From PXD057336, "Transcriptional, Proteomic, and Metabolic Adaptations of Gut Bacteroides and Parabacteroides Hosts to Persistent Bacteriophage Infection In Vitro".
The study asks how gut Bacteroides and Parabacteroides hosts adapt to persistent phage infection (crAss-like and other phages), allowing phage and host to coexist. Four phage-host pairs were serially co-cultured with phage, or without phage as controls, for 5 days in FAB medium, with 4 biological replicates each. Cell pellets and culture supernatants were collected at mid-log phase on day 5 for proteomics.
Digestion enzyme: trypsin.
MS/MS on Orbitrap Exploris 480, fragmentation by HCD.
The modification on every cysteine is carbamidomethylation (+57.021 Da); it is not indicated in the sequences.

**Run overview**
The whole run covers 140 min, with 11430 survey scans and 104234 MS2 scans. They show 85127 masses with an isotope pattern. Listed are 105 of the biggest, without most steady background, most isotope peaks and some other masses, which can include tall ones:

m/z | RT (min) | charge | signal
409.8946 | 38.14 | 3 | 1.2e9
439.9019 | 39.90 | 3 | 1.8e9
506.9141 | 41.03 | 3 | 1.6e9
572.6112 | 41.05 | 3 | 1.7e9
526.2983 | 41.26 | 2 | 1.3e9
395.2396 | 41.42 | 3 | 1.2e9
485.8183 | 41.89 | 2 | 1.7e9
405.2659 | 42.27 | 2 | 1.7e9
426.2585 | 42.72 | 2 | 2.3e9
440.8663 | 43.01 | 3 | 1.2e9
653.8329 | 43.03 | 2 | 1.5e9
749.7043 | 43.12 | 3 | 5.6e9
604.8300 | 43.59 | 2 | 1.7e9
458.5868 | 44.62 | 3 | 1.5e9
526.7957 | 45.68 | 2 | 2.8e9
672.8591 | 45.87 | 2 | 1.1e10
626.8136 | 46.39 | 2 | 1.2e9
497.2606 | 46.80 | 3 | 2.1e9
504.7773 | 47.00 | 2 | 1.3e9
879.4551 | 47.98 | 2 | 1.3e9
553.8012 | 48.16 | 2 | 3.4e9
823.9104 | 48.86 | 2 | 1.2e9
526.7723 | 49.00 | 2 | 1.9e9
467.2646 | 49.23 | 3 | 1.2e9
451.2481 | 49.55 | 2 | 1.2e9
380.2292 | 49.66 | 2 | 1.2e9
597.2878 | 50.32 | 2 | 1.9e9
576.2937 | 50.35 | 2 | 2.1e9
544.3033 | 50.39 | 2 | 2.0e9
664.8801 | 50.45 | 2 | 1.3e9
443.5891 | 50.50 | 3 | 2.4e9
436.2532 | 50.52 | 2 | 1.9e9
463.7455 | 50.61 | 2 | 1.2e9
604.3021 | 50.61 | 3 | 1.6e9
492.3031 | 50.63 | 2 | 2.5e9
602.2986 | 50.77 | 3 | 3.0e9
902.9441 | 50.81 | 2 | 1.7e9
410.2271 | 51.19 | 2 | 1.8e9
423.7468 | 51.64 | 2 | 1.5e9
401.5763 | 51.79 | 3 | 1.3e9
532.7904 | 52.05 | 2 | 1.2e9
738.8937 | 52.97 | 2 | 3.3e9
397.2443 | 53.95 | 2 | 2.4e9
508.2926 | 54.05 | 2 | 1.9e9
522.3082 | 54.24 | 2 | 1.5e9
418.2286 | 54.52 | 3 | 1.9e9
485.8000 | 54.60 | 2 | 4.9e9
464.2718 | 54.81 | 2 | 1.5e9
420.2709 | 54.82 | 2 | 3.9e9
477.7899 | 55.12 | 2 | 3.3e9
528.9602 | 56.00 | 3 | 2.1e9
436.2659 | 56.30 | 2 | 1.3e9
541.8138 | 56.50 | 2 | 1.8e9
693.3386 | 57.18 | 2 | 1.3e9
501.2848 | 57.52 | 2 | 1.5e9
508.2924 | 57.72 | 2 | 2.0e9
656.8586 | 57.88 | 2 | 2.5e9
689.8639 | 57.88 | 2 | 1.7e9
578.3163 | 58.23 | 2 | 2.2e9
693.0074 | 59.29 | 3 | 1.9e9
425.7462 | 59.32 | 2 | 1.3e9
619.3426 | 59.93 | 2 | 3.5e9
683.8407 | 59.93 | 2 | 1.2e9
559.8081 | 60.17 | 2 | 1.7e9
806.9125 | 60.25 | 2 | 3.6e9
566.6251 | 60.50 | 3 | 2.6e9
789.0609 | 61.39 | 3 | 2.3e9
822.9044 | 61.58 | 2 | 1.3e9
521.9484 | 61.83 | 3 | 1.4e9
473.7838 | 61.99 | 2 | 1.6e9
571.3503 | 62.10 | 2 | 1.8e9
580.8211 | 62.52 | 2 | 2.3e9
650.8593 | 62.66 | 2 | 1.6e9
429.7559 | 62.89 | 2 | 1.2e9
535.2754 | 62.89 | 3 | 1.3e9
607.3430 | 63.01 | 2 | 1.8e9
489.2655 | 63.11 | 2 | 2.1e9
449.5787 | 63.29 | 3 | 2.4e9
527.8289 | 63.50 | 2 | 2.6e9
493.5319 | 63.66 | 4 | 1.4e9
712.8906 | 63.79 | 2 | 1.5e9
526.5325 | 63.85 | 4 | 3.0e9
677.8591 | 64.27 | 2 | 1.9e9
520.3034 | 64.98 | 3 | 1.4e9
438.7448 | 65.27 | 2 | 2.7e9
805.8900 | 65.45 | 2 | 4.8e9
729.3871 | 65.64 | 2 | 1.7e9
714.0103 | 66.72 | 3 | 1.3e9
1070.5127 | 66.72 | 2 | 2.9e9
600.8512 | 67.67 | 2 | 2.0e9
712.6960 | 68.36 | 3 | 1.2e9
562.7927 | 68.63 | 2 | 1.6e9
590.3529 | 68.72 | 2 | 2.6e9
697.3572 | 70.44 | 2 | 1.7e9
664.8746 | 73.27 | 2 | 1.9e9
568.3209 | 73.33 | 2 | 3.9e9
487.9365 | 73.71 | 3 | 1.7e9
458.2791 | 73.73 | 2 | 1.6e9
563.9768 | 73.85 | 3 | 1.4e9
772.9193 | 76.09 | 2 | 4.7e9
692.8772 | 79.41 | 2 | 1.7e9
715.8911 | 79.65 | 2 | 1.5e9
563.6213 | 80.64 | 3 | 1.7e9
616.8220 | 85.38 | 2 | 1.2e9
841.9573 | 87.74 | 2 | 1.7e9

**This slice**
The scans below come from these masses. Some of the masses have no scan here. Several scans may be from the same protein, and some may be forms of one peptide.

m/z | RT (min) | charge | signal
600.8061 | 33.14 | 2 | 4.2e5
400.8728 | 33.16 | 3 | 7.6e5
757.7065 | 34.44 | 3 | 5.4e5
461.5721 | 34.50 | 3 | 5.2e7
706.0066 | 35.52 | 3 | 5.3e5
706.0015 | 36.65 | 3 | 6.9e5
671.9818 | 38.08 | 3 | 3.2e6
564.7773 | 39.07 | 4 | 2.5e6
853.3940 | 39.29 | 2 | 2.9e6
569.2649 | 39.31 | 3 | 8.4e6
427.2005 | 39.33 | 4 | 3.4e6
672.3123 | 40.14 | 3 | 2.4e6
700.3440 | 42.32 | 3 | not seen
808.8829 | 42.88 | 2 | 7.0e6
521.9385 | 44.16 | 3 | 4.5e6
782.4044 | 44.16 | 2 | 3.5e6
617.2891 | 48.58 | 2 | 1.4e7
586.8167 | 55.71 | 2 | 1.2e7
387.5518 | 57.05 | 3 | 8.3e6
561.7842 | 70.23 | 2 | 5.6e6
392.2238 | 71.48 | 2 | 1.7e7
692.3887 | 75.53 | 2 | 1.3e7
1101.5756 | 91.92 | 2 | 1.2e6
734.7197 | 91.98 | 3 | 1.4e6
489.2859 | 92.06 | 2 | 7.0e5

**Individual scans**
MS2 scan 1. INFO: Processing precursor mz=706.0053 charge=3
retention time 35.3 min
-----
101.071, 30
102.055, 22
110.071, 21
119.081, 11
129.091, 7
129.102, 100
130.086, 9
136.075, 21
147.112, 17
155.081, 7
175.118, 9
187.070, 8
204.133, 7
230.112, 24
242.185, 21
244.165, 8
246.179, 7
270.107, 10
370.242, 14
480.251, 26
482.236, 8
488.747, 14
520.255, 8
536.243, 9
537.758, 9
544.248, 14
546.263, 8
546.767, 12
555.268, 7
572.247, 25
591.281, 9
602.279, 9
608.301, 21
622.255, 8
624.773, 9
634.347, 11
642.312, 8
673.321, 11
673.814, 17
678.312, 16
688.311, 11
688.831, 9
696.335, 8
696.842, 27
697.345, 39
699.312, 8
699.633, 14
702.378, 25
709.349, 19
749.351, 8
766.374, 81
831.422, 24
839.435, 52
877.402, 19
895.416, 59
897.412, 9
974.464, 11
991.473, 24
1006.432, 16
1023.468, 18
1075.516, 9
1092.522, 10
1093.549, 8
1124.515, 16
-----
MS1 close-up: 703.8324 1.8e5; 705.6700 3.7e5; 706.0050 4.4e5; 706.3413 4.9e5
Likeliest peptide: IKQTYGNGETQEGTQSM(ox)VK with an M+1 precursor (confidence 0.99)
Protein: DUF4878 domain-containing protein (DWX27_06975, A0A3E4KR69, Bacteroides intestinalis)
Interpreted peaks: immonium Q 101.071 | immonium E 102.055 | y1-H2O 129.102 | y1-NH3 130.086 | immonium Y 136.075 | y1 147.112 | int GE 187.070 | int QT 230.112 | b2 242.185 | y2 246.179 | b3 370.242 | b10-H2O^2 537.758 | b10^2 546.767 | y5-NH3 591.281 | b11-NH3^2 602.279 | y5 608.301 | b5 634.347 | y6 709.349 | y7-NH3 749.351 | y7 766.374 | y8-H2O 877.402 | y8 895.416 | b9 991.473 | y9 1023.468 | b10 1092.522 | y10 1124.515

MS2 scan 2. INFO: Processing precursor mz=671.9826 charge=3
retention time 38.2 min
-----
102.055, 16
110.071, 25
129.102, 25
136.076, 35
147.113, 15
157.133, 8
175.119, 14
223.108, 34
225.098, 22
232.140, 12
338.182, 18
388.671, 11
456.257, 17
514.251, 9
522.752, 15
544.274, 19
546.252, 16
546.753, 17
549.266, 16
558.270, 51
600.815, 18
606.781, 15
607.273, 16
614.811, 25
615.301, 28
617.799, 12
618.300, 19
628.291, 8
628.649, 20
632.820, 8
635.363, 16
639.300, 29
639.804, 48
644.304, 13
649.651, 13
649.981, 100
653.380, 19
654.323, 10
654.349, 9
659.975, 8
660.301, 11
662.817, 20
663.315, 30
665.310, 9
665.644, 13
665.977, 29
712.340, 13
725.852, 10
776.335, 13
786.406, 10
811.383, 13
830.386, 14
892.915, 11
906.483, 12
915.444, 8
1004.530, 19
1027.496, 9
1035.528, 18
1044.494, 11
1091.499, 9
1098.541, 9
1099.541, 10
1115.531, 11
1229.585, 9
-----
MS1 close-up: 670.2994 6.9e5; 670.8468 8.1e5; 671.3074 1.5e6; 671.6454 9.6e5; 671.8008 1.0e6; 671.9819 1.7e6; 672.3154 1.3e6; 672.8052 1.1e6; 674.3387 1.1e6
Likeliest peptide: QTYGNGETQEGTQSMVKR (confidence 0.90)
Protein: DUF4878 domain-containing protein (DWX27_06975, A0A3E4KR69, Bacteroides intestinalis)
Interpreted peaks: immonium E 102.055 | immonium Y 136.076 | y1 175.119 | y11^2 632.820 | precursor-H2O^3 665.977 | y13^2 725.852 | y15^2 811.383 | y16^2 892.915 | y8 906.483 | y9 1035.528

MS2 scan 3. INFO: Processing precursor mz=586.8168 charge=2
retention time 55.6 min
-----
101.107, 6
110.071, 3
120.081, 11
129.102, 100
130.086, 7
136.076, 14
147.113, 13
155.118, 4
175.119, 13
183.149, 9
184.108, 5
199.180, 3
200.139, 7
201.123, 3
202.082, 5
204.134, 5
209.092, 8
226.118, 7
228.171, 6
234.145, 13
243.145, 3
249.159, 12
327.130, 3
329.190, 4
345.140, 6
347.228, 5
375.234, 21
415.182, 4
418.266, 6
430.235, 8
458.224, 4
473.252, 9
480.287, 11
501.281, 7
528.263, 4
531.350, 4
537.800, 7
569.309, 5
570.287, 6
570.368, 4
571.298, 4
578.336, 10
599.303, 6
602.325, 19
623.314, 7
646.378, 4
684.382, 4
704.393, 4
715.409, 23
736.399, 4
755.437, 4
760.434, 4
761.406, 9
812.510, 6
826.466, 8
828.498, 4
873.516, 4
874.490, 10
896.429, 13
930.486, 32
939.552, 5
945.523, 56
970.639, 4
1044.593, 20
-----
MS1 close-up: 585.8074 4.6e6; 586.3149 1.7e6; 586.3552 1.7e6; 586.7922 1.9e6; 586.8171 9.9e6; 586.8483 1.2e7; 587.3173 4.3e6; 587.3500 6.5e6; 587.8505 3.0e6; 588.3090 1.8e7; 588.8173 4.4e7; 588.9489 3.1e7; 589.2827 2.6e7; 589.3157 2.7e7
Likeliest peptide: AGTDILTATPGR (confidence 0.90)
Protein: ATP-dependent RNA helicase RhlE (rhlE_2, A0A6N2XCW3, Bacteroides intestinalis)
Interpreted peaks: y1 175.119 | b4-H2O 327.130 | y3 329.190 | b4 345.140 | y4 430.235 | b5 458.224 | y5 501.281 | b6 571.298 | y6 602.325 | y7 715.409 | y8 828.498
Further peaks fit a co-eluting peptide: KVALDDIALSK/2 at m/z 586.85, with y1 147.113 | b2 228.171 | y2 234.145 | y3 347.228 | y4 418.266 | y5 531.350 | y6 646.378 | y7 761.406 | b8 826.466 | y8 874.490 | b9 939.552 | y9 945.523 | y10 1044.593

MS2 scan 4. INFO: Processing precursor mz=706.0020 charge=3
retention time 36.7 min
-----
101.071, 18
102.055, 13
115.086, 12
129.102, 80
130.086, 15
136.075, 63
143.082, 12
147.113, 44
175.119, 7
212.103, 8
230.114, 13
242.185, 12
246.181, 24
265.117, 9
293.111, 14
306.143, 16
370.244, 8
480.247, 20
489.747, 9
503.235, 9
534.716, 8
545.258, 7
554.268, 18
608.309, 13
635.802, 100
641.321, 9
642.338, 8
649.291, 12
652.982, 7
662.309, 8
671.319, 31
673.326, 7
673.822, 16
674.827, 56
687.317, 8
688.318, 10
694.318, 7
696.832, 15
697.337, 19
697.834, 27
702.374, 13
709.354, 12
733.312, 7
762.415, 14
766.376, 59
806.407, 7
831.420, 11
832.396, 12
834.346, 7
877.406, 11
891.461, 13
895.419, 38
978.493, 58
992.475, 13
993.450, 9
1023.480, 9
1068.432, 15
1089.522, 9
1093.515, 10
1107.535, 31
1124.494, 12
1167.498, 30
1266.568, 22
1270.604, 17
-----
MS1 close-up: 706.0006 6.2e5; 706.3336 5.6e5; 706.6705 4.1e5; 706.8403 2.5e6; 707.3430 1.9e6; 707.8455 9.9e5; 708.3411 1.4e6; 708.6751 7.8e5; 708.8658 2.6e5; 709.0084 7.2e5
Likeliest peptide: IKQTYGN(deam)GETQEGTQSM(ox)VK (confidence 0.95)
Protein: DUF4878 domain-containing protein (DWX27_06975, A0A3E4KR69, Bacteroides intestinalis)
Interpreted peaks: immonium Q 101.071 | immonium E 102.055 | y1-H2O 129.102 | y1-NH3 130.086 | immonium Y 136.075 | y1 147.113 | b2 242.185 | y2 246.181 | b3 370.244 | y4 480.247 | y9-H2O^2 503.235 | y5 608.309 | y7-CH4SO 702.374 | y6 709.354 | y14-NH3^2 733.312 | y7 766.376 | b7 806.407 | y8-CH4SO 831.420 | y8-H2O 877.406 | y8 895.419 | b9 992.475 | y18-NH3^2 993.450 | y9 1023.480 | b10 1093.515

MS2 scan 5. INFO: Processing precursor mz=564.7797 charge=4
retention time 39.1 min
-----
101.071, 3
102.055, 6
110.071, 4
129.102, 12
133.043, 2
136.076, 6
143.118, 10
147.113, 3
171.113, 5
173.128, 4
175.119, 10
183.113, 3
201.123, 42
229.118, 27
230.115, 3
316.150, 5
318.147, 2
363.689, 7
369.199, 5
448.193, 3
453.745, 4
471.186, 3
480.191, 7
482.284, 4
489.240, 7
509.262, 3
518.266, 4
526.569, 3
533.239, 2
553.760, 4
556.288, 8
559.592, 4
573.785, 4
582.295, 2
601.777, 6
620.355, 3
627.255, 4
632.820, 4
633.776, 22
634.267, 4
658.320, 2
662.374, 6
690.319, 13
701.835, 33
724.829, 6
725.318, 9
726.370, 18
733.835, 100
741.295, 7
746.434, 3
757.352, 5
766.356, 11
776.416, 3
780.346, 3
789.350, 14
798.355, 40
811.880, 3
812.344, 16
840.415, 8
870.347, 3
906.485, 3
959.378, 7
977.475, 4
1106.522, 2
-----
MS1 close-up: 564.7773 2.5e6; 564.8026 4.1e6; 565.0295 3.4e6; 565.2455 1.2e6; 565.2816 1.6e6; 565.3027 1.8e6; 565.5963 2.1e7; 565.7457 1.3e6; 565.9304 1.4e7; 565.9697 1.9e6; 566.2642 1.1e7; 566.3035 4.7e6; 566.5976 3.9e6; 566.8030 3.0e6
Against scan 2, the neutral mass is about 242.16 Da heavier. Shared peaks include that scan's y1, y8 and y11^2.
Likeliest peptide: IKQTYGN(deam)GETQEGTQSMVKR (confidence 0.80)
Protein: DUF4878 domain-containing protein (DWX27_06975, A0A3E4KR69, Bacteroides intestinalis), if the peptide is right
Interpreted peaks: immonium Q 101.071 | immonium E 102.055 | immonium Y 136.076 | y1 175.119 | y8^2 453.745 | y9-H2O^2 509.262 | y9^2 518.266 | y10-NH3^2 573.785 | y10^2 582.295 | y5 620.355 | y11^2 632.820 | y15^2 811.880 | y8 906.485

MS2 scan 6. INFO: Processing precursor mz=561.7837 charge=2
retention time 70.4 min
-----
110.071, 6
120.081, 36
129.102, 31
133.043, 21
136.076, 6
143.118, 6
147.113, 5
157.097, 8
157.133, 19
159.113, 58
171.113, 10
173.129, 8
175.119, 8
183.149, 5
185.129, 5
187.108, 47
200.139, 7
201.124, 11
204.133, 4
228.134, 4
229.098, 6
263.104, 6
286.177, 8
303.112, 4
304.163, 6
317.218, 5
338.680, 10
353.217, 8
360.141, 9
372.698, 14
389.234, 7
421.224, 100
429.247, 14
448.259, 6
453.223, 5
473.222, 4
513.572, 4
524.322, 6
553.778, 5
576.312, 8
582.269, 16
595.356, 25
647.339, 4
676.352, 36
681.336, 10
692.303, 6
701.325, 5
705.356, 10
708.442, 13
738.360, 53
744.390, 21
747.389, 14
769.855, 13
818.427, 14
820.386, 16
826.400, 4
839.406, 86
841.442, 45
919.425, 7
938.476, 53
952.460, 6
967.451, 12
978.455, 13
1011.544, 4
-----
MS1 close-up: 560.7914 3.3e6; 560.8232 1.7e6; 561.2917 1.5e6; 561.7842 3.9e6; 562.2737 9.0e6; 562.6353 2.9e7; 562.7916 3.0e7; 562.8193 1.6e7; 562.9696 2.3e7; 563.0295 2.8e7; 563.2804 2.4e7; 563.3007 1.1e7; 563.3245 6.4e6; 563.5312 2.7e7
Likeliest peptide: AVLFLCDER (confidence 0.90)
Protein: 3-oxoacyl-[acyl-carrier-protein] reductase FabG (fabG_8, A0A6N2XCW6, Bacteroides intestinalis)
Interpreted peaks: immonium F 120.081 | immonium C(cam) 133.043 | a2 143.118 | b2 171.113 | y1 175.119 | y2 304.163 | y5 692.303 | y7 952.460
Further peaks fit a co-eluting peptide: NKPIAAICAAPMMLGK/3 at m/z 562.63, with y1 147.113 | y2 204.133 | y3 317.218 | y4 448.259 | b5 524.322 | b6 595.356 | y6 676.352 | b7 708.442 | y7 747.389 | y8 818.427 | y9 978.455

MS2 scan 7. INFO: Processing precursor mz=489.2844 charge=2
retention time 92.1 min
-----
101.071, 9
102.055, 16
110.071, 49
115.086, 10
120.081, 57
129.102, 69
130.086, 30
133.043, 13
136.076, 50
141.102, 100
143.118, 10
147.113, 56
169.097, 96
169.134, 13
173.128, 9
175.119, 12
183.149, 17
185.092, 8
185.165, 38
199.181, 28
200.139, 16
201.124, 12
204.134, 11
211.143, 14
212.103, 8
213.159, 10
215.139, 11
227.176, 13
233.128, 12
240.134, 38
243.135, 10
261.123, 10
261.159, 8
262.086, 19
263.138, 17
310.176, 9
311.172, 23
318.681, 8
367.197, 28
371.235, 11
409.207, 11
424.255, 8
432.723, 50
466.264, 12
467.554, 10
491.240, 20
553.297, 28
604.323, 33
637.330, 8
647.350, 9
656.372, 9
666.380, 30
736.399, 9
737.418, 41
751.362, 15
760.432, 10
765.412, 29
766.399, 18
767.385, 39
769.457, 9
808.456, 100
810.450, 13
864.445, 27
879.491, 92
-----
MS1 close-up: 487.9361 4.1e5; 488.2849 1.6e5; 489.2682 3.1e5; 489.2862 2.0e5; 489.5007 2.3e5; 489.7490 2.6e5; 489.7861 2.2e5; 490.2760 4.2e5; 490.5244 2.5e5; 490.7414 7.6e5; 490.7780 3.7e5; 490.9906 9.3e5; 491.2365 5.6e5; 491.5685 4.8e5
Likeliest peptide: VIKEVFDK (confidence 0.50)
Protein: DNA topoisomerase (E5342_16015, A0A4S2EGJ2, Parabacteroides distasonis), if the peptide is right
Interpreted peaks: immonium E 102.055 | immonium F 120.081 | y1-H2O 129.102 | y1-NH3 130.086 | y1 147.113 | a2 185.165 | b2 213.159 | y3 409.207 | y6 765.412

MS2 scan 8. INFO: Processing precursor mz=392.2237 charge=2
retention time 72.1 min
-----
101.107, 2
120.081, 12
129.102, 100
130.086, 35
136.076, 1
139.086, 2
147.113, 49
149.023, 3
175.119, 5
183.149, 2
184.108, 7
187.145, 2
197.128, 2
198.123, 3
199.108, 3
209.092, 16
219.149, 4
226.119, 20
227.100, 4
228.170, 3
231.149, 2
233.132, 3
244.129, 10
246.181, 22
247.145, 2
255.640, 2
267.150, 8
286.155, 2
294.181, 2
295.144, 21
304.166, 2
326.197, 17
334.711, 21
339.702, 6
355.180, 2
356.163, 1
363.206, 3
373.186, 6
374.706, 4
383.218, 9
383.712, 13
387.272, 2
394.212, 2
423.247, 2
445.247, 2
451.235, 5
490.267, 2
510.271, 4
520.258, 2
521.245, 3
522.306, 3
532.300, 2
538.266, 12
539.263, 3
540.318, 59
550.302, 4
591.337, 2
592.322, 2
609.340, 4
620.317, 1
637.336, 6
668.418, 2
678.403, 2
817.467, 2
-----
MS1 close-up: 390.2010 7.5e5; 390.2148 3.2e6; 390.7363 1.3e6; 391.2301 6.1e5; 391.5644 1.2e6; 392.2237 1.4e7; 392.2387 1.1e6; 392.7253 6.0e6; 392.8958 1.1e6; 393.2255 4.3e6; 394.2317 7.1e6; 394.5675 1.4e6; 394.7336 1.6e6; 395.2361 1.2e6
Likeliest peptide: unassigned

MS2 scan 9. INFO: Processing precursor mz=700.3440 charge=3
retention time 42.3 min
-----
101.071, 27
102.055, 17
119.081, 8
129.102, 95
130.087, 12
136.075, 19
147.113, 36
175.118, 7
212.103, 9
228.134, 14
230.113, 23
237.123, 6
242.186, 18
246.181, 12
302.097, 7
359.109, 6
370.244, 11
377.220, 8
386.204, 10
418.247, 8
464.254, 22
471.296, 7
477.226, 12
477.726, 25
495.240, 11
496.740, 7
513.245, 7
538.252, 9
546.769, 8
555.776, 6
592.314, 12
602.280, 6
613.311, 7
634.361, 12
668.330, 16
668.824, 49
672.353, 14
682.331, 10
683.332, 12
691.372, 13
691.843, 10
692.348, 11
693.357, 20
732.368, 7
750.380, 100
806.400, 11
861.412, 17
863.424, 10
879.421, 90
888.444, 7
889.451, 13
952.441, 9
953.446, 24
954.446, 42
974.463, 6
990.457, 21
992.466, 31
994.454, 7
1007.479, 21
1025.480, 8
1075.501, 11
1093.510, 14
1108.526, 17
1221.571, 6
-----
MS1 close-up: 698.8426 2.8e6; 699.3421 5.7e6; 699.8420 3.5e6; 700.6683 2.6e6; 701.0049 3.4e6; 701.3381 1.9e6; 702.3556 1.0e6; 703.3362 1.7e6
Against scan 4, this peptide measures about 16.97 Da lighter. The peaks in common include that scan's b2, b3, y1 and y2.
Likeliest peptide: IKQTYGNGETQEGTQSMVK (confidence 0.99)
Protein: DUF4878 domain-containing protein (DWX27_06975, A0A3E4KR69, Bacteroides intestinalis)
Interpreted peaks: immonium Q 101.071 | immonium E 102.055 | y1-H2O 129.102 | y1-NH3 130.087 | immonium Y 136.075 | y1 147.113 | int QT-H2O 212.103 | int QT 230.113 | b2 242.186 | y2 246.181 | b3 370.244 | y3 377.220 | y4 464.254 | b4 471.296 | y9-H2O^2 495.240 | b10-NH3^2 538.252 | b10^2 546.769 | y5 592.314 | b11-NH3^2 602.280 | b5 634.361 | b6 691.372 | y6 693.357 | y7-H2O 732.368 | y7 750.380 | y8-H2O 861.412 | y8 879.421 | b9-NH3 974.463 | y9-NH3 990.457 | y9 1007.479 | b10-NH3 1075.501 | y10 1108.526

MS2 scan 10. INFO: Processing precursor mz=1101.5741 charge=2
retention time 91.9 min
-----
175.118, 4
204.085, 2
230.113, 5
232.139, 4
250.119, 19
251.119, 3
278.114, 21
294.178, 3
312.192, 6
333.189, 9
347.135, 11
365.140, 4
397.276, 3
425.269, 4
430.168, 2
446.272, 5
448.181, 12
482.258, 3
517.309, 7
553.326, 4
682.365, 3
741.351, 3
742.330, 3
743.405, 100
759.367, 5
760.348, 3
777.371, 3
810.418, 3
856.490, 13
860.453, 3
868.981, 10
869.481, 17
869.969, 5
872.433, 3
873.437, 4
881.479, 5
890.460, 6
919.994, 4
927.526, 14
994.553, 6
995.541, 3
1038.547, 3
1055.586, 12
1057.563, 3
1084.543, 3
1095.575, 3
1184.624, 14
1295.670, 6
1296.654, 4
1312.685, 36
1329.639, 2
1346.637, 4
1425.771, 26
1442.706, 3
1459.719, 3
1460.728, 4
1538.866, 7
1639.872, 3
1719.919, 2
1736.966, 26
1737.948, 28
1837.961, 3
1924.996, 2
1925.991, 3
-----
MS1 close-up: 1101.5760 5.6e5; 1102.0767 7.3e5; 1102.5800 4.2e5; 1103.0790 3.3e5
Likeliest peptide: NYSTPTLIQEQAIPEALTGR (confidence 0.99)
Protein: ATP-dependent RNA helicase RhlE (rhlE_2, A0A6N2XCW3, Bacteroides intestinalis)
Interpreted peaks: y1 175.118 | y2 232.139 | a2 250.119 | b2 278.114 | int PTL 312.192 | y3 333.189 | b3-H2O 347.135 | b3 365.140 | y4 446.272 | b4-H2O 448.181 | y5 517.309 | y7 743.405 | b7-H2O 759.367 | b7-NH3 760.348 | b7 777.371 | y8 856.490 | y16^2 868.981 | y16^2 isotope 869.481 | b8-NH3 873.437 | b8 890.460 | y9 927.526 | y10-NH3 1038.547 | y10 1055.586 | y11 1184.624 | y12-NH3 1295.670 | y12 1312.685 | b12-NH3 1329.639 | y13 1425.771 | b13-NH3 1442.706 | y14 1538.866 | y16-NH3 1719.919 | y16 1736.966

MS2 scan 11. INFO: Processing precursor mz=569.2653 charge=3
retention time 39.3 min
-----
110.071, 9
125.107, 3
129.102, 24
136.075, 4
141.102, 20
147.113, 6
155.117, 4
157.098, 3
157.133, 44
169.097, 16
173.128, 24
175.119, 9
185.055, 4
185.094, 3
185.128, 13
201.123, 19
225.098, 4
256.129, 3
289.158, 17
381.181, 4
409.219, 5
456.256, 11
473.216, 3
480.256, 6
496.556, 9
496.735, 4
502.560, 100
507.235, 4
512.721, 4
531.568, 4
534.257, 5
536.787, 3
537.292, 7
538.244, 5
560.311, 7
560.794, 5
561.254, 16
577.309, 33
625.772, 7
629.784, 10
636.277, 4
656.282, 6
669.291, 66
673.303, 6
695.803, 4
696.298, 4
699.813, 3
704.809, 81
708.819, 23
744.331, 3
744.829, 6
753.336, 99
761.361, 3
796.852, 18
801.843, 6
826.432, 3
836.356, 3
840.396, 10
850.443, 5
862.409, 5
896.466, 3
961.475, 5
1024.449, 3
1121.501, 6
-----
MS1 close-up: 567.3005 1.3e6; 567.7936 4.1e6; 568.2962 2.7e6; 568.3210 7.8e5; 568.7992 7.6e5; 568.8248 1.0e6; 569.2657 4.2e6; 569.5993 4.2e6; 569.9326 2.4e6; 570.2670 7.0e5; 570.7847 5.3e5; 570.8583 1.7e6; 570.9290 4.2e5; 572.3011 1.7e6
Likeliest peptide: LSPASEERAEEMSNR (confidence 0.99)
Protein: Penicillin-binding protein 2 (mrdA, A0A4Q5HDW5, Bacteroides intestinalis)
Interpreted peaks: int PA-CO 141.102 | int SP-CO 157.098 | int PA 169.097 | a2 173.128 | y1 175.119 | int SP 185.094 | b2 201.123 | int SPA 256.129 | y2 289.158 | y8^2 496.735 | y13^3 502.560 | y4 507.235 | y14^3 531.568 | y9^2 561.254 | y10^2 625.772 | y5 636.277 | y11^2 669.291 | y12-H2O^2 695.803 | y12-NH3^2 696.298 | y12^2 704.809 | y13-H2O^2 744.331 | y13-NH3^2 744.829 | y13^2 753.336 | y14^2 796.852 | y7 836.356 | y9 1121.501

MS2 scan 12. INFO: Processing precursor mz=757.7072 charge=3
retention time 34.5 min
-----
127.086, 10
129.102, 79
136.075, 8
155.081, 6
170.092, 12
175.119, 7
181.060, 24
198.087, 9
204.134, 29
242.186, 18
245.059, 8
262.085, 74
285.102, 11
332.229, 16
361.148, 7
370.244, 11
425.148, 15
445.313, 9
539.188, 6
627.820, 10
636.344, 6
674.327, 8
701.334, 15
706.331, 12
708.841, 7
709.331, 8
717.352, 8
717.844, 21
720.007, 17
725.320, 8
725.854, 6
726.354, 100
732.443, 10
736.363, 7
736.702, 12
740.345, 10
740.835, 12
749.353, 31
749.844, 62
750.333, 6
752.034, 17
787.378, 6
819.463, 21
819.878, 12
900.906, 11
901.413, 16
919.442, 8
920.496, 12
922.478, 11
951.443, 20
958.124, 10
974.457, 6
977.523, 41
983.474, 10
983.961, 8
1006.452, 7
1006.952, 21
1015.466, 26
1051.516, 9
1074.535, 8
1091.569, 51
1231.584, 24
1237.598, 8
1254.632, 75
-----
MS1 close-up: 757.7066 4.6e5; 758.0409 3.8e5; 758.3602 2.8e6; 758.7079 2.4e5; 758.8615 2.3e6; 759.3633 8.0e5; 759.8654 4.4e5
Against scan 9, this peptide measures about 172.09 Da heavier. The peaks in common include that scan's b2 and b3. Shifted by that mass: that scan's y4 to 636.344 (y5 here), y7 to 922.478 (y8 here), y8 to 1051.516 (y9 here).
Likeliest peptide: IKQTYGNGETQEGTQSM(ox)VKR (confidence 0.90)
Protein: DUF4878 domain-containing protein (DWX27_06975, A0A3E4KR69, Bacteroides intestinalis)
Interpreted peaks: immonium Y 136.075 | y1 175.119 | b2 242.186 | b3 370.244 | y5 636.344 | y19^3 720.007 | precursor-NH3^3 752.034 | y16^2 900.906 | y16^2 isotope 901.413 | y17-CH4SO^2 919.442 | y8 922.478 | y17^2 951.443 | b9-NH3 974.457 | y18-H2O^2 1006.452 | y18-NH3^2 1006.952 | y18^2 1015.466 | y9 1051.516
Further peaks fit a co-eluting peptide: NM(ox)YNGTSGTELKGK/2 at m/z 758.36, with y2 204.134 | b2 262.085 | y3 332.229 | b3 425.148 | y4 445.313 | b4 539.188 | y10 977.523 | y11 1091.569 | y12 1254.632

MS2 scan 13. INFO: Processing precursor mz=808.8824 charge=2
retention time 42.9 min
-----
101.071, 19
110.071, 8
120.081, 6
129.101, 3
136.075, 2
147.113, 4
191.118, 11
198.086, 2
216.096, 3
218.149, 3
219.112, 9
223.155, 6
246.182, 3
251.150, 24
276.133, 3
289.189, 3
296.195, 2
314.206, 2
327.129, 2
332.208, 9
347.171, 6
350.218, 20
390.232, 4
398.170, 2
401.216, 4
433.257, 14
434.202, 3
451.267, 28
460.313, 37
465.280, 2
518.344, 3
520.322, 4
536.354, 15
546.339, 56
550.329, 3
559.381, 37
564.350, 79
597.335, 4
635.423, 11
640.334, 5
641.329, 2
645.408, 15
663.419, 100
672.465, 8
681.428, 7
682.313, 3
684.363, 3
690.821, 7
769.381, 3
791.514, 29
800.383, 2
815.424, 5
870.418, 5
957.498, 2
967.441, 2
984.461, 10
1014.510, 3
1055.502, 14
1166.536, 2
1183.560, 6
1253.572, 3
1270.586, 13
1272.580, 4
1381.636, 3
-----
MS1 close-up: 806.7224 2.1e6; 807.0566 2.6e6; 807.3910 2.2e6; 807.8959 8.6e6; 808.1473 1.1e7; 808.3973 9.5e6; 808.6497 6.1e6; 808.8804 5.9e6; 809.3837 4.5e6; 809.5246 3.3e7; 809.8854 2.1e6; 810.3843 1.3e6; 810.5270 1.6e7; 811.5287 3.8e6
Likeliest peptide: AFQSQANTESYTAAK (confidence 0.99)
Protein: 3-oxoacyl-[acyl-carrier-protein] reductase FabG (fabG_8, A0A6N2XCW6, Bacteroides intestinalis)
Interpreted peaks: immonium Q 101.071 | immonium F 120.081 | y1-H2O 129.101 | immonium Y 136.075 | y1 147.113 | a2 191.118 | y2 218.149 | b2 219.112 | y3 289.189 | b3 347.171 | y4 390.232 | b4 434.202 | y6 640.334 | y13-H2O^2 690.821 | y7 769.381 | y8 870.418 | y9-NH3 967.441 | y9 984.461 | y10 1055.502 | y11-NH3 1166.536 | y11 1183.560 | y12-NH3 1253.572 | y12 1270.586 | y13-NH3 1381.636

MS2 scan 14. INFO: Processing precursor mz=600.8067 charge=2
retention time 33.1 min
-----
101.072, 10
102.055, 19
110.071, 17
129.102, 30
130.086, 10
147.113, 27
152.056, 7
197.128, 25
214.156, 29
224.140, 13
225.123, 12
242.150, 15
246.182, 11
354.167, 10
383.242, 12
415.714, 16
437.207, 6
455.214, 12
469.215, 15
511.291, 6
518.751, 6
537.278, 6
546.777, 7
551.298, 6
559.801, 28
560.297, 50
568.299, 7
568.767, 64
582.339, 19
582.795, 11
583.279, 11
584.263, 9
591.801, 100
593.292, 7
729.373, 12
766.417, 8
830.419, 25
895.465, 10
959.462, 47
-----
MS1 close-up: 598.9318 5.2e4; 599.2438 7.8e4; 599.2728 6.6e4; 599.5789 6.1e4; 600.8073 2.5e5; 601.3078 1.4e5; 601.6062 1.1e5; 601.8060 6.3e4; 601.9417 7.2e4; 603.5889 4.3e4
Likeliest peptide: QLETM(ox)AQHVK (confidence 0.99)
Protein: histidine kinase (tmoS_5, A0A6N2TTK8, Bacteroides intestinalis)
Interpreted peaks: a1 101.072 | immonium E 102.055 | immonium H 110.071 | y1-H2O 129.102 | y1-NH3 130.086 | y1 147.113 | a2 214.156 | b2-H2O 224.140 | b2-NH3 225.123 | b2 242.150 | y2 246.182 | b3-NH3 354.167 | y3 383.242 | y7^2 415.714 | b4-NH3 455.214 | b8-H2O^2 469.215 | b9-H2O^2 518.751 | y5 582.339 | precursor-H2O^2 591.801 | y6 729.373 | y7-CH4SO 766.417 | y7 830.419 | y8-CH4SO 895.465 | y8 959.462

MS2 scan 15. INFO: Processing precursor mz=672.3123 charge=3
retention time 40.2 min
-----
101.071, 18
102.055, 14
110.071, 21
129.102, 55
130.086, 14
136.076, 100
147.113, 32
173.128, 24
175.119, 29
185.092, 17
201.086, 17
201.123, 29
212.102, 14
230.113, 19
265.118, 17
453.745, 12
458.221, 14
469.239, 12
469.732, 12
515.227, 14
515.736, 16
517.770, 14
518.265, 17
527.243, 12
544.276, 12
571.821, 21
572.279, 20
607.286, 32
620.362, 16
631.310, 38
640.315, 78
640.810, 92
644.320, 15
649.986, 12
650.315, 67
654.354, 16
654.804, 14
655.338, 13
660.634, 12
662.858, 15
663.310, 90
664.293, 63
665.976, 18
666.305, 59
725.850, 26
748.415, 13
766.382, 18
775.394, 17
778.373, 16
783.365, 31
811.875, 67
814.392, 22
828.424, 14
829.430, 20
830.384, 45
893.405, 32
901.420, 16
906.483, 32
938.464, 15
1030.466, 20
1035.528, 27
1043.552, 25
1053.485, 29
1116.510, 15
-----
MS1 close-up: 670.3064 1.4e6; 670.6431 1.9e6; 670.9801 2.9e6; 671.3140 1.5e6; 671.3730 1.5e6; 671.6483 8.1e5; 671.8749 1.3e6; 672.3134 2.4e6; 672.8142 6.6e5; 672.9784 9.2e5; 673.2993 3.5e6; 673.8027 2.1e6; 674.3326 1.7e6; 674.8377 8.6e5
Relative to scan 2, this peptide measures about 0.99 Da heavier. The peaks in common include that scan's y1, y8, y9 and y13^2. Shifted by that mass, divided by the ion's charge: scan 2's y15^2 to 811.875, y16^2 to 893.405.
Likeliest peptide: QTYGN(deam)GETQEGTQSMVKR (confidence 0.98)
Protein: DUF4878 domain-containing protein (DWX27_06975, A0A3E4KR69, Bacteroides intestinalis)
Interpreted peaks: a1 101.071 | immonium E 102.055 | immonium Y 136.076 | y1 175.119 | b2-H2O 212.102 | b2 230.113 | y8^2 453.745 | y9^2 518.265 | precursor-H2O^3 666.305 | y13^2 725.850 | y6 748.415 | y14^2 783.365 | y15^2 811.875 | y16^2 893.405 | y8 906.483 | y9 1035.528

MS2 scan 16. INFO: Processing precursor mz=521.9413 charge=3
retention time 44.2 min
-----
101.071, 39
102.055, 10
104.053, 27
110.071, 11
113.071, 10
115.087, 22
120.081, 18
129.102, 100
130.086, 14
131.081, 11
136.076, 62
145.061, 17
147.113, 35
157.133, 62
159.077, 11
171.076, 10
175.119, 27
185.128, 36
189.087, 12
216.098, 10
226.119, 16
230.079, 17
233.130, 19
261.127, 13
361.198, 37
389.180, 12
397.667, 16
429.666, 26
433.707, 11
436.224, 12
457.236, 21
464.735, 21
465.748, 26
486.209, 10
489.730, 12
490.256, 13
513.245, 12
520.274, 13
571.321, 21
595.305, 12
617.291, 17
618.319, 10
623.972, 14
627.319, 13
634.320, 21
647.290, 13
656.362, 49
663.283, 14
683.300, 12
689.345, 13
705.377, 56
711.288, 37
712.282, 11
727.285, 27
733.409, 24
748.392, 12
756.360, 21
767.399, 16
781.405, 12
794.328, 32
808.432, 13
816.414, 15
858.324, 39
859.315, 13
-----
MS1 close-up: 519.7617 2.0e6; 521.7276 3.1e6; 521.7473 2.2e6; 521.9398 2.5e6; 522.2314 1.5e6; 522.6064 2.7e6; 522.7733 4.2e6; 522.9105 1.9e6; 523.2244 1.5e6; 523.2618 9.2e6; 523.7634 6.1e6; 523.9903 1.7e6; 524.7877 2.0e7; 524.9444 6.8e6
Likeliest peptide: YKLDNPQSTQLEK (confidence 0.90)
Protein: histidine kinase (tmoS_5, A0A6N2TTK8, Bacteroides intestinalis)
Interpreted peaks: immonium Q 101.071 | immonium E 102.055 | y1-H2O 129.102 | y1-NH3 130.086 | immonium Y 136.076 | y1 147.113 | y8-NH3^2 457.236 | y8^2 465.748 | b4 520.274 | b5-NH3 617.291 | b5 634.320 | y6 705.377 | y7-NH3 816.414

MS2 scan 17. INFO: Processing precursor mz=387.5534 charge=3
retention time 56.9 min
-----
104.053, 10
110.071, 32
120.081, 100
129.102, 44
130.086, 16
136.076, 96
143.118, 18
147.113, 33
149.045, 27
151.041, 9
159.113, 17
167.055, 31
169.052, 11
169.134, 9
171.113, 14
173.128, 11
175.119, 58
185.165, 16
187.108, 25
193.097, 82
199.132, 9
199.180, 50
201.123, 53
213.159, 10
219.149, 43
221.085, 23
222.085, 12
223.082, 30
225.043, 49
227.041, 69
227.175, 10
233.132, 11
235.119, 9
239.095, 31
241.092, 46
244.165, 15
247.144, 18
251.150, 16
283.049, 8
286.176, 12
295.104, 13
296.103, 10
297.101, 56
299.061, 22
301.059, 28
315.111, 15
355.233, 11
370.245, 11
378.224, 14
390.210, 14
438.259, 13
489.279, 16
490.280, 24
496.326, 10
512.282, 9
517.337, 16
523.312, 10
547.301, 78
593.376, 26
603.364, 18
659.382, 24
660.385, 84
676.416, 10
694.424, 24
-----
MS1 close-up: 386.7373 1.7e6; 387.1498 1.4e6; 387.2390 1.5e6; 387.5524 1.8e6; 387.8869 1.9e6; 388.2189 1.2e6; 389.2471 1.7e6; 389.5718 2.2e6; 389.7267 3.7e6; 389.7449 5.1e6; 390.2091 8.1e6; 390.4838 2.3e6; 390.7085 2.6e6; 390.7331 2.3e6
Likeliest peptide: GYFVTPHIVK (confidence 0.90)
Protein: Penicillin-binding protein 2 (mrdA, A0A4Q5HDW5, Bacteroides intestinalis)
Interpreted peaks: immonium H 110.071 | immonium F 120.081 | y1-H2O 129.102 | y1-NH3 130.086 | immonium Y 136.076 | y1 147.113 | a2 193.097 | y4 496.326 | y5 593.376 | y6-H2O 676.416 | y6 694.424

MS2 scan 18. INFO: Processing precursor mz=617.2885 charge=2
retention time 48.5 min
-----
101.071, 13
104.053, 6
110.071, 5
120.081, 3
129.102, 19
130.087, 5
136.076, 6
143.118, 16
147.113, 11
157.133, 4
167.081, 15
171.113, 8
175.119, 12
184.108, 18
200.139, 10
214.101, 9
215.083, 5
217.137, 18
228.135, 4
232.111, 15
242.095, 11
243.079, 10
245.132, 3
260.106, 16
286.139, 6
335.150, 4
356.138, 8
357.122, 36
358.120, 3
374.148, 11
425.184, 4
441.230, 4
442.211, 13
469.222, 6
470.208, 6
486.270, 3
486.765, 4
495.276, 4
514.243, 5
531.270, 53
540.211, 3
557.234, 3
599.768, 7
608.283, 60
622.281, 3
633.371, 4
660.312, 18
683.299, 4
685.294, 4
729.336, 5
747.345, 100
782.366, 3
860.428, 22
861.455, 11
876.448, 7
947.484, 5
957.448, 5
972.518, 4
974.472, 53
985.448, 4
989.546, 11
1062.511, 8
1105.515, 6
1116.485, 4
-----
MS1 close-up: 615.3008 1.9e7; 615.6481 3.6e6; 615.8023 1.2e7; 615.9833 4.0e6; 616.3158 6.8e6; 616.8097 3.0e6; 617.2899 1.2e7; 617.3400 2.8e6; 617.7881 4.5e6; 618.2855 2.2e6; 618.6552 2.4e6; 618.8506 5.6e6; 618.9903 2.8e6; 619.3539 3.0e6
Likeliest peptide: QMNISEPVCR (confidence 0.99)
Protein: ATP-dependent RNA helicase RhlE (rhlE_2, A0A6N2XCW3, Bacteroides intestinalis)
Interpreted peaks: a1 101.071 | immonium M 104.053 | y1 175.119 | int NI-CO 200.139 | int NI 228.135 | a2 232.111 | b2-H2O 242.095 | b2-NH3 243.079 | b2 260.106 | y2 335.150 | b3-H2O 356.138 | b3-NH3 357.122 | b3 374.148 | b4-H2O 469.222 | b4-NH3 470.208 | y4-NH3 514.243 | y4 531.270 | b5-NH3 557.234 | precursor-H2O^2 608.283 | y5 660.312 | b6-H2O 685.294 | y6-H2O 729.336 | y6 747.345 | y7 860.428 | y8-NH3 957.448 | y8 974.472 | y9 1105.515

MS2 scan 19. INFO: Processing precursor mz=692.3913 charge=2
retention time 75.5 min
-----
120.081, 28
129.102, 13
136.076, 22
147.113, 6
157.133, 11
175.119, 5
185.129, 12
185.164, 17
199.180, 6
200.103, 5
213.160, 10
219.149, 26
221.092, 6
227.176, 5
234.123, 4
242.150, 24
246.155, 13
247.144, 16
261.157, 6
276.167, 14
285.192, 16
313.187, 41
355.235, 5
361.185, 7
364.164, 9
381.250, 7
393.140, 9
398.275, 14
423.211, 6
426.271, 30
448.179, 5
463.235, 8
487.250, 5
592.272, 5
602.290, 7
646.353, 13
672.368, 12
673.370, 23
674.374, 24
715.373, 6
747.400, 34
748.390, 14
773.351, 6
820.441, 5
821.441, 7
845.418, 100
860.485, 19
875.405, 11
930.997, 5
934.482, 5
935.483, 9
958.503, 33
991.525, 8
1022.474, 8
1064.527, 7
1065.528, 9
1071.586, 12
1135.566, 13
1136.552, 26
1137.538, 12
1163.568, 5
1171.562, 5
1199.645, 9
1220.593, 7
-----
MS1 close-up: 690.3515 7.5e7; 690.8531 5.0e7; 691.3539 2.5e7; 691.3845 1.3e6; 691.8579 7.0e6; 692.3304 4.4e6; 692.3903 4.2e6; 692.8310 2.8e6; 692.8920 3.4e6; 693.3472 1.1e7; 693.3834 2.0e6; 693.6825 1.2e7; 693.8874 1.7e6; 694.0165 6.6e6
Likeliest peptide: IAGAILPGVEVCGK (confidence 0.90)
Protein: Penicillin-binding protein 2 (mrdA, A0A4Q5HDW5, Bacteroides intestinalis)
Interpreted peaks: y1-H2O 129.102 | y1 147.113 | a2 157.133 | b2 185.129 | int AGA 200.103 | b3 242.150 | a4 285.192 | b4 313.187 | int GAIL 355.235 | y3 364.164 | int ILPG 381.250 | a5 398.275 | y8^2 423.211 | b5 426.271 | y4 463.235 | y5 592.272 | y8 845.418 | y9 958.503 | y10 1071.586 | y12 1199.645
Further peaks fit a co-eluting peptide: YGGDMLTSVVDAR/2 at m/z 692.33, with y1 175.119 | b2 221.092 | y2 246.155 | y3 361.185 | b4 393.140 | y6 646.353 | y7 747.400 | y8 860.485 | y9 991.525 | y11 1163.568 | y12 1220.593

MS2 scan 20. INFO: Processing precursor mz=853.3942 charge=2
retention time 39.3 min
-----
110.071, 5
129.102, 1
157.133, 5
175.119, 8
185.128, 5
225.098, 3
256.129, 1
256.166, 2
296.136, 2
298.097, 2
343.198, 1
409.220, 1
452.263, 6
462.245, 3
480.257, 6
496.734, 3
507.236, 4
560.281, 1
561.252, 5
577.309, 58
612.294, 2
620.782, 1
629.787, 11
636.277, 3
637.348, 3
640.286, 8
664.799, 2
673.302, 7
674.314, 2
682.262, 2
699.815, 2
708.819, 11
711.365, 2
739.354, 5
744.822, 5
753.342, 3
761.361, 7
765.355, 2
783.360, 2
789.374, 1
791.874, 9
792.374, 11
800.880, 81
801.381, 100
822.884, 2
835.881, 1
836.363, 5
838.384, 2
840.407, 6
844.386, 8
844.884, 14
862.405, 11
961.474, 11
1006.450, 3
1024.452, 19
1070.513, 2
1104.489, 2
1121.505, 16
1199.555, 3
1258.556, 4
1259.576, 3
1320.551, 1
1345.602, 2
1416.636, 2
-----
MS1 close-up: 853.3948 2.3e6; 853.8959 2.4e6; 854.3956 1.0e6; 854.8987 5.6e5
Same neutral mass as scan 11, in a different charge state and at about the same time. Recurring here: that scan's y1, y4, y5, y7, y8^2, y9, y9^2 and y13^2.
Likeliest peptide: LSPASEERAEEMSNR (confidence 0.99)
Protein: Penicillin-binding protein 2 (mrdA, A0A4Q5HDW5, Bacteroides intestinalis)
Interpreted peaks: y1 175.119 | y8^2 496.734 | y4 507.236 | y9^2 561.252 | y5 636.277 | y13-NH3^2 744.822 | y13^2 753.342 | y7 836.363 | precursor-H2O^2 844.386 | precursor-NH3^2 844.884 | b10 1070.513 | y9 1121.505 | b11 1199.555 | y11-NH3 1320.551

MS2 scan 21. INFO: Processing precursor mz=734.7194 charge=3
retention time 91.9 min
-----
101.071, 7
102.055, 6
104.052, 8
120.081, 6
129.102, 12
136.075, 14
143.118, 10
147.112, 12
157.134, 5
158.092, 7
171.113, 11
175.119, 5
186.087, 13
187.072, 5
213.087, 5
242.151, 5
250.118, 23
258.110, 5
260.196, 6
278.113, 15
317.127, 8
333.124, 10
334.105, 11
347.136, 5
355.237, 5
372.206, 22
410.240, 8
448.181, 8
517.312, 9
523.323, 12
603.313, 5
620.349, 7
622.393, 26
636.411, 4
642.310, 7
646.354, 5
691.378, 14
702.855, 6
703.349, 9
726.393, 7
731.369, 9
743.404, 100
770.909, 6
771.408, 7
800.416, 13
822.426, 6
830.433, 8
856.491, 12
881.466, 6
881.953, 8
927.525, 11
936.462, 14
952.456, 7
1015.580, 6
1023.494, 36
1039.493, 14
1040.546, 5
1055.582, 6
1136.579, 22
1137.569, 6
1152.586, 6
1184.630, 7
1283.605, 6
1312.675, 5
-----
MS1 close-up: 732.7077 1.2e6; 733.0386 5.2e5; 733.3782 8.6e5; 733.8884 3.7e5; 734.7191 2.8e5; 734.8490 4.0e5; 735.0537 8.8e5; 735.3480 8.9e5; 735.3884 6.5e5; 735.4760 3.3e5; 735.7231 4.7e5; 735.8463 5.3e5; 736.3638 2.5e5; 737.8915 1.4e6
The same neutral mass as scan 10, in a different charge state and at about the same time. The peaks in common include that scan's y1, y5, y7, y8, y9, y10, y11 and y12.
Likeliest peptide: NYSTPTLIQEQAIPEALTGR (confidence 0.99)
Protein: ATP-dependent RNA helicase RhlE (rhlE_2, A0A6N2XCW3, Bacteroides intestinalis)
Interpreted peaks: immonium Q 101.071 | immonium E 102.055 | immonium Y 136.075 | y1-NH3 158.092 | y1 175.119 | a2 250.118 | b2 278.113 | b3-H2O 347.136 | int LIQ 355.237 | y7^2 372.206 | int QAIP 410.240 | b4-H2O 448.181 | y5 517.312 | y6 646.354 | y7 743.404 | y8 856.491 | y9 927.525 | y10 1055.582 | y11 1184.630 | y12 1312.675
Further peaks fit a co-eluting peptide: NAM(ox)LSNMACSLIK/2 at m/z 734.85, with y1 147.112 | b2 186.087 | y2 260.196 | b3 333.124 | y6 691.378 | y7 822.426 | y8 936.462 | y9 1023.494 | y10 1136.579

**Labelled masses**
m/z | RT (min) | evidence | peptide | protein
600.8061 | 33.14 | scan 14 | QLETM(ox)AQHVK | histidine kinase (A0A6N2TTK8)
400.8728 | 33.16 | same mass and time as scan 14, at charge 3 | QLETM(ox)AQHVK | histidine kinase (A0A6N2TTK8)
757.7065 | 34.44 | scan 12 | IKQTYGNGETQEGTQSM(ox)VKR | DUF4878 domain-containing protein (A0A3E4KR69)
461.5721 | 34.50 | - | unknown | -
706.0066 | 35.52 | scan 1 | IKQTYGNGETQEGTQSM(ox)VK with an M+1 precursor | DUF4878 domain-containing protein (A0A3E4KR69)
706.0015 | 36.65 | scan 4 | IKQTYGN(deam)GETQEGTQSM(ox)VK | DUF4878 domain-containing protein (A0A3E4KR69)
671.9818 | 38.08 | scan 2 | QTYGNGETQEGTQSMVKR | DUF4878 domain-containing protein (A0A3E4KR69)
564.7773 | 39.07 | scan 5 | IKQTYGN(deam)GETQEGTQSMVKR (uncertain) | DUF4878 domain-containing protein (A0A3E4KR69), if the peptide is right
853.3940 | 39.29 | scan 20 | LSPASEERAEEMSNR | mrdA
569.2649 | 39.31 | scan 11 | LSPASEERAEEMSNR | mrdA
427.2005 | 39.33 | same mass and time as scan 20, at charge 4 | LSPASEERAEEMSNR | mrdA
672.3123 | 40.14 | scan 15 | QTYGN(deam)GETQEGTQSMVKR | DUF4878 domain-containing protein (A0A3E4KR69)
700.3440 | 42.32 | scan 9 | IKQTYGNGETQEGTQSMVK | DUF4878 domain-containing protein (A0A3E4KR69)
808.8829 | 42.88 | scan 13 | AFQSQANTESYTAAK | 3-oxoacyl-[acyl-carrier-protein] reductase FabG (A0A6N2XCW6)
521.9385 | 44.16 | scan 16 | YKLDNPQSTQLEK | histidine kinase (A0A6N2TTK8)
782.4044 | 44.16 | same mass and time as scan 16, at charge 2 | YKLDNPQSTQLEK | histidine kinase (A0A6N2TTK8)
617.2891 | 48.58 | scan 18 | QMNISEPVCR | ATP-dependent RNA helicase RhlE (A0A6N2XCW3)
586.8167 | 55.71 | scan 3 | AGTDILTATPGR | ATP-dependent RNA helicase RhlE (A0A6N2XCW3)
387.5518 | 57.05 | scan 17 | GYFVTPHIVK | mrdA
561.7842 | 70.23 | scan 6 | AVLFLCDER | 3-oxoacyl-[acyl-carrier-protein] reductase FabG (A0A6N2XCW6)
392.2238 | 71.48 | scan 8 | unknown | -
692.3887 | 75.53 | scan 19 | IAGAILPGVEVCGK | mrdA
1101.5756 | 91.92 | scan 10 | NYSTPTLIQEQAIPEALTGR | ATP-dependent RNA helicase RhlE (A0A6N2XCW3)
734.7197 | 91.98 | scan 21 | NYSTPTLIQEQAIPEALTGR | ATP-dependent RNA helicase RhlE (A0A6N2XCW3)
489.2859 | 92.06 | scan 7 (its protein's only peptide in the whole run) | VIKEVFDK (uncertain) | DNA topoisomerase (A0A4S2EGJ2), if the peptide is right (rests on one peptide)

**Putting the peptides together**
- Scans 1, 2, 4, 9, 12 and 15: 3 peptides of DUF4878 domain-containing protein (DWX27_06975, A0A3E4KR69, Bacteroides intestinalis). These scans cover residues 106-125 of its 135 residues. Scan 5 may belong here too.
- Scans 3, 10, 18 and 21: 3 peptides of ATP-dependent RNA helicase RhlE (rhlE_2, A0A6N2XCW3, Bacteroides intestinalis). These scans cover residues 5-14, 20-39 and 126-137 of its 481 residues.
- Scans 6 and 13: 2 peptides of 3-oxoacyl-[acyl-carrier-protein] reductase FabG (fabG_8, A0A6N2XCW6, Bacteroides intestinalis). These scans cover residues 139-153 and 217-225 of its 256 residues.
- Scans 11, 17, 19 and 20: 3 peptides of Penicillin-binding protein 2 (mrdA, A0A4Q5HDW5, Bacteroides intestinalis). These scans cover residues 473-482, 528-541 and 598-612 of its 621 residues.
- Scans 14 and 16: 2 peptides of histidine kinase (tmoS_5, A0A6N2TTK8, Bacteroides intestinalis). These scans cover residues 553-565 and 863-872 of its 1391 residues.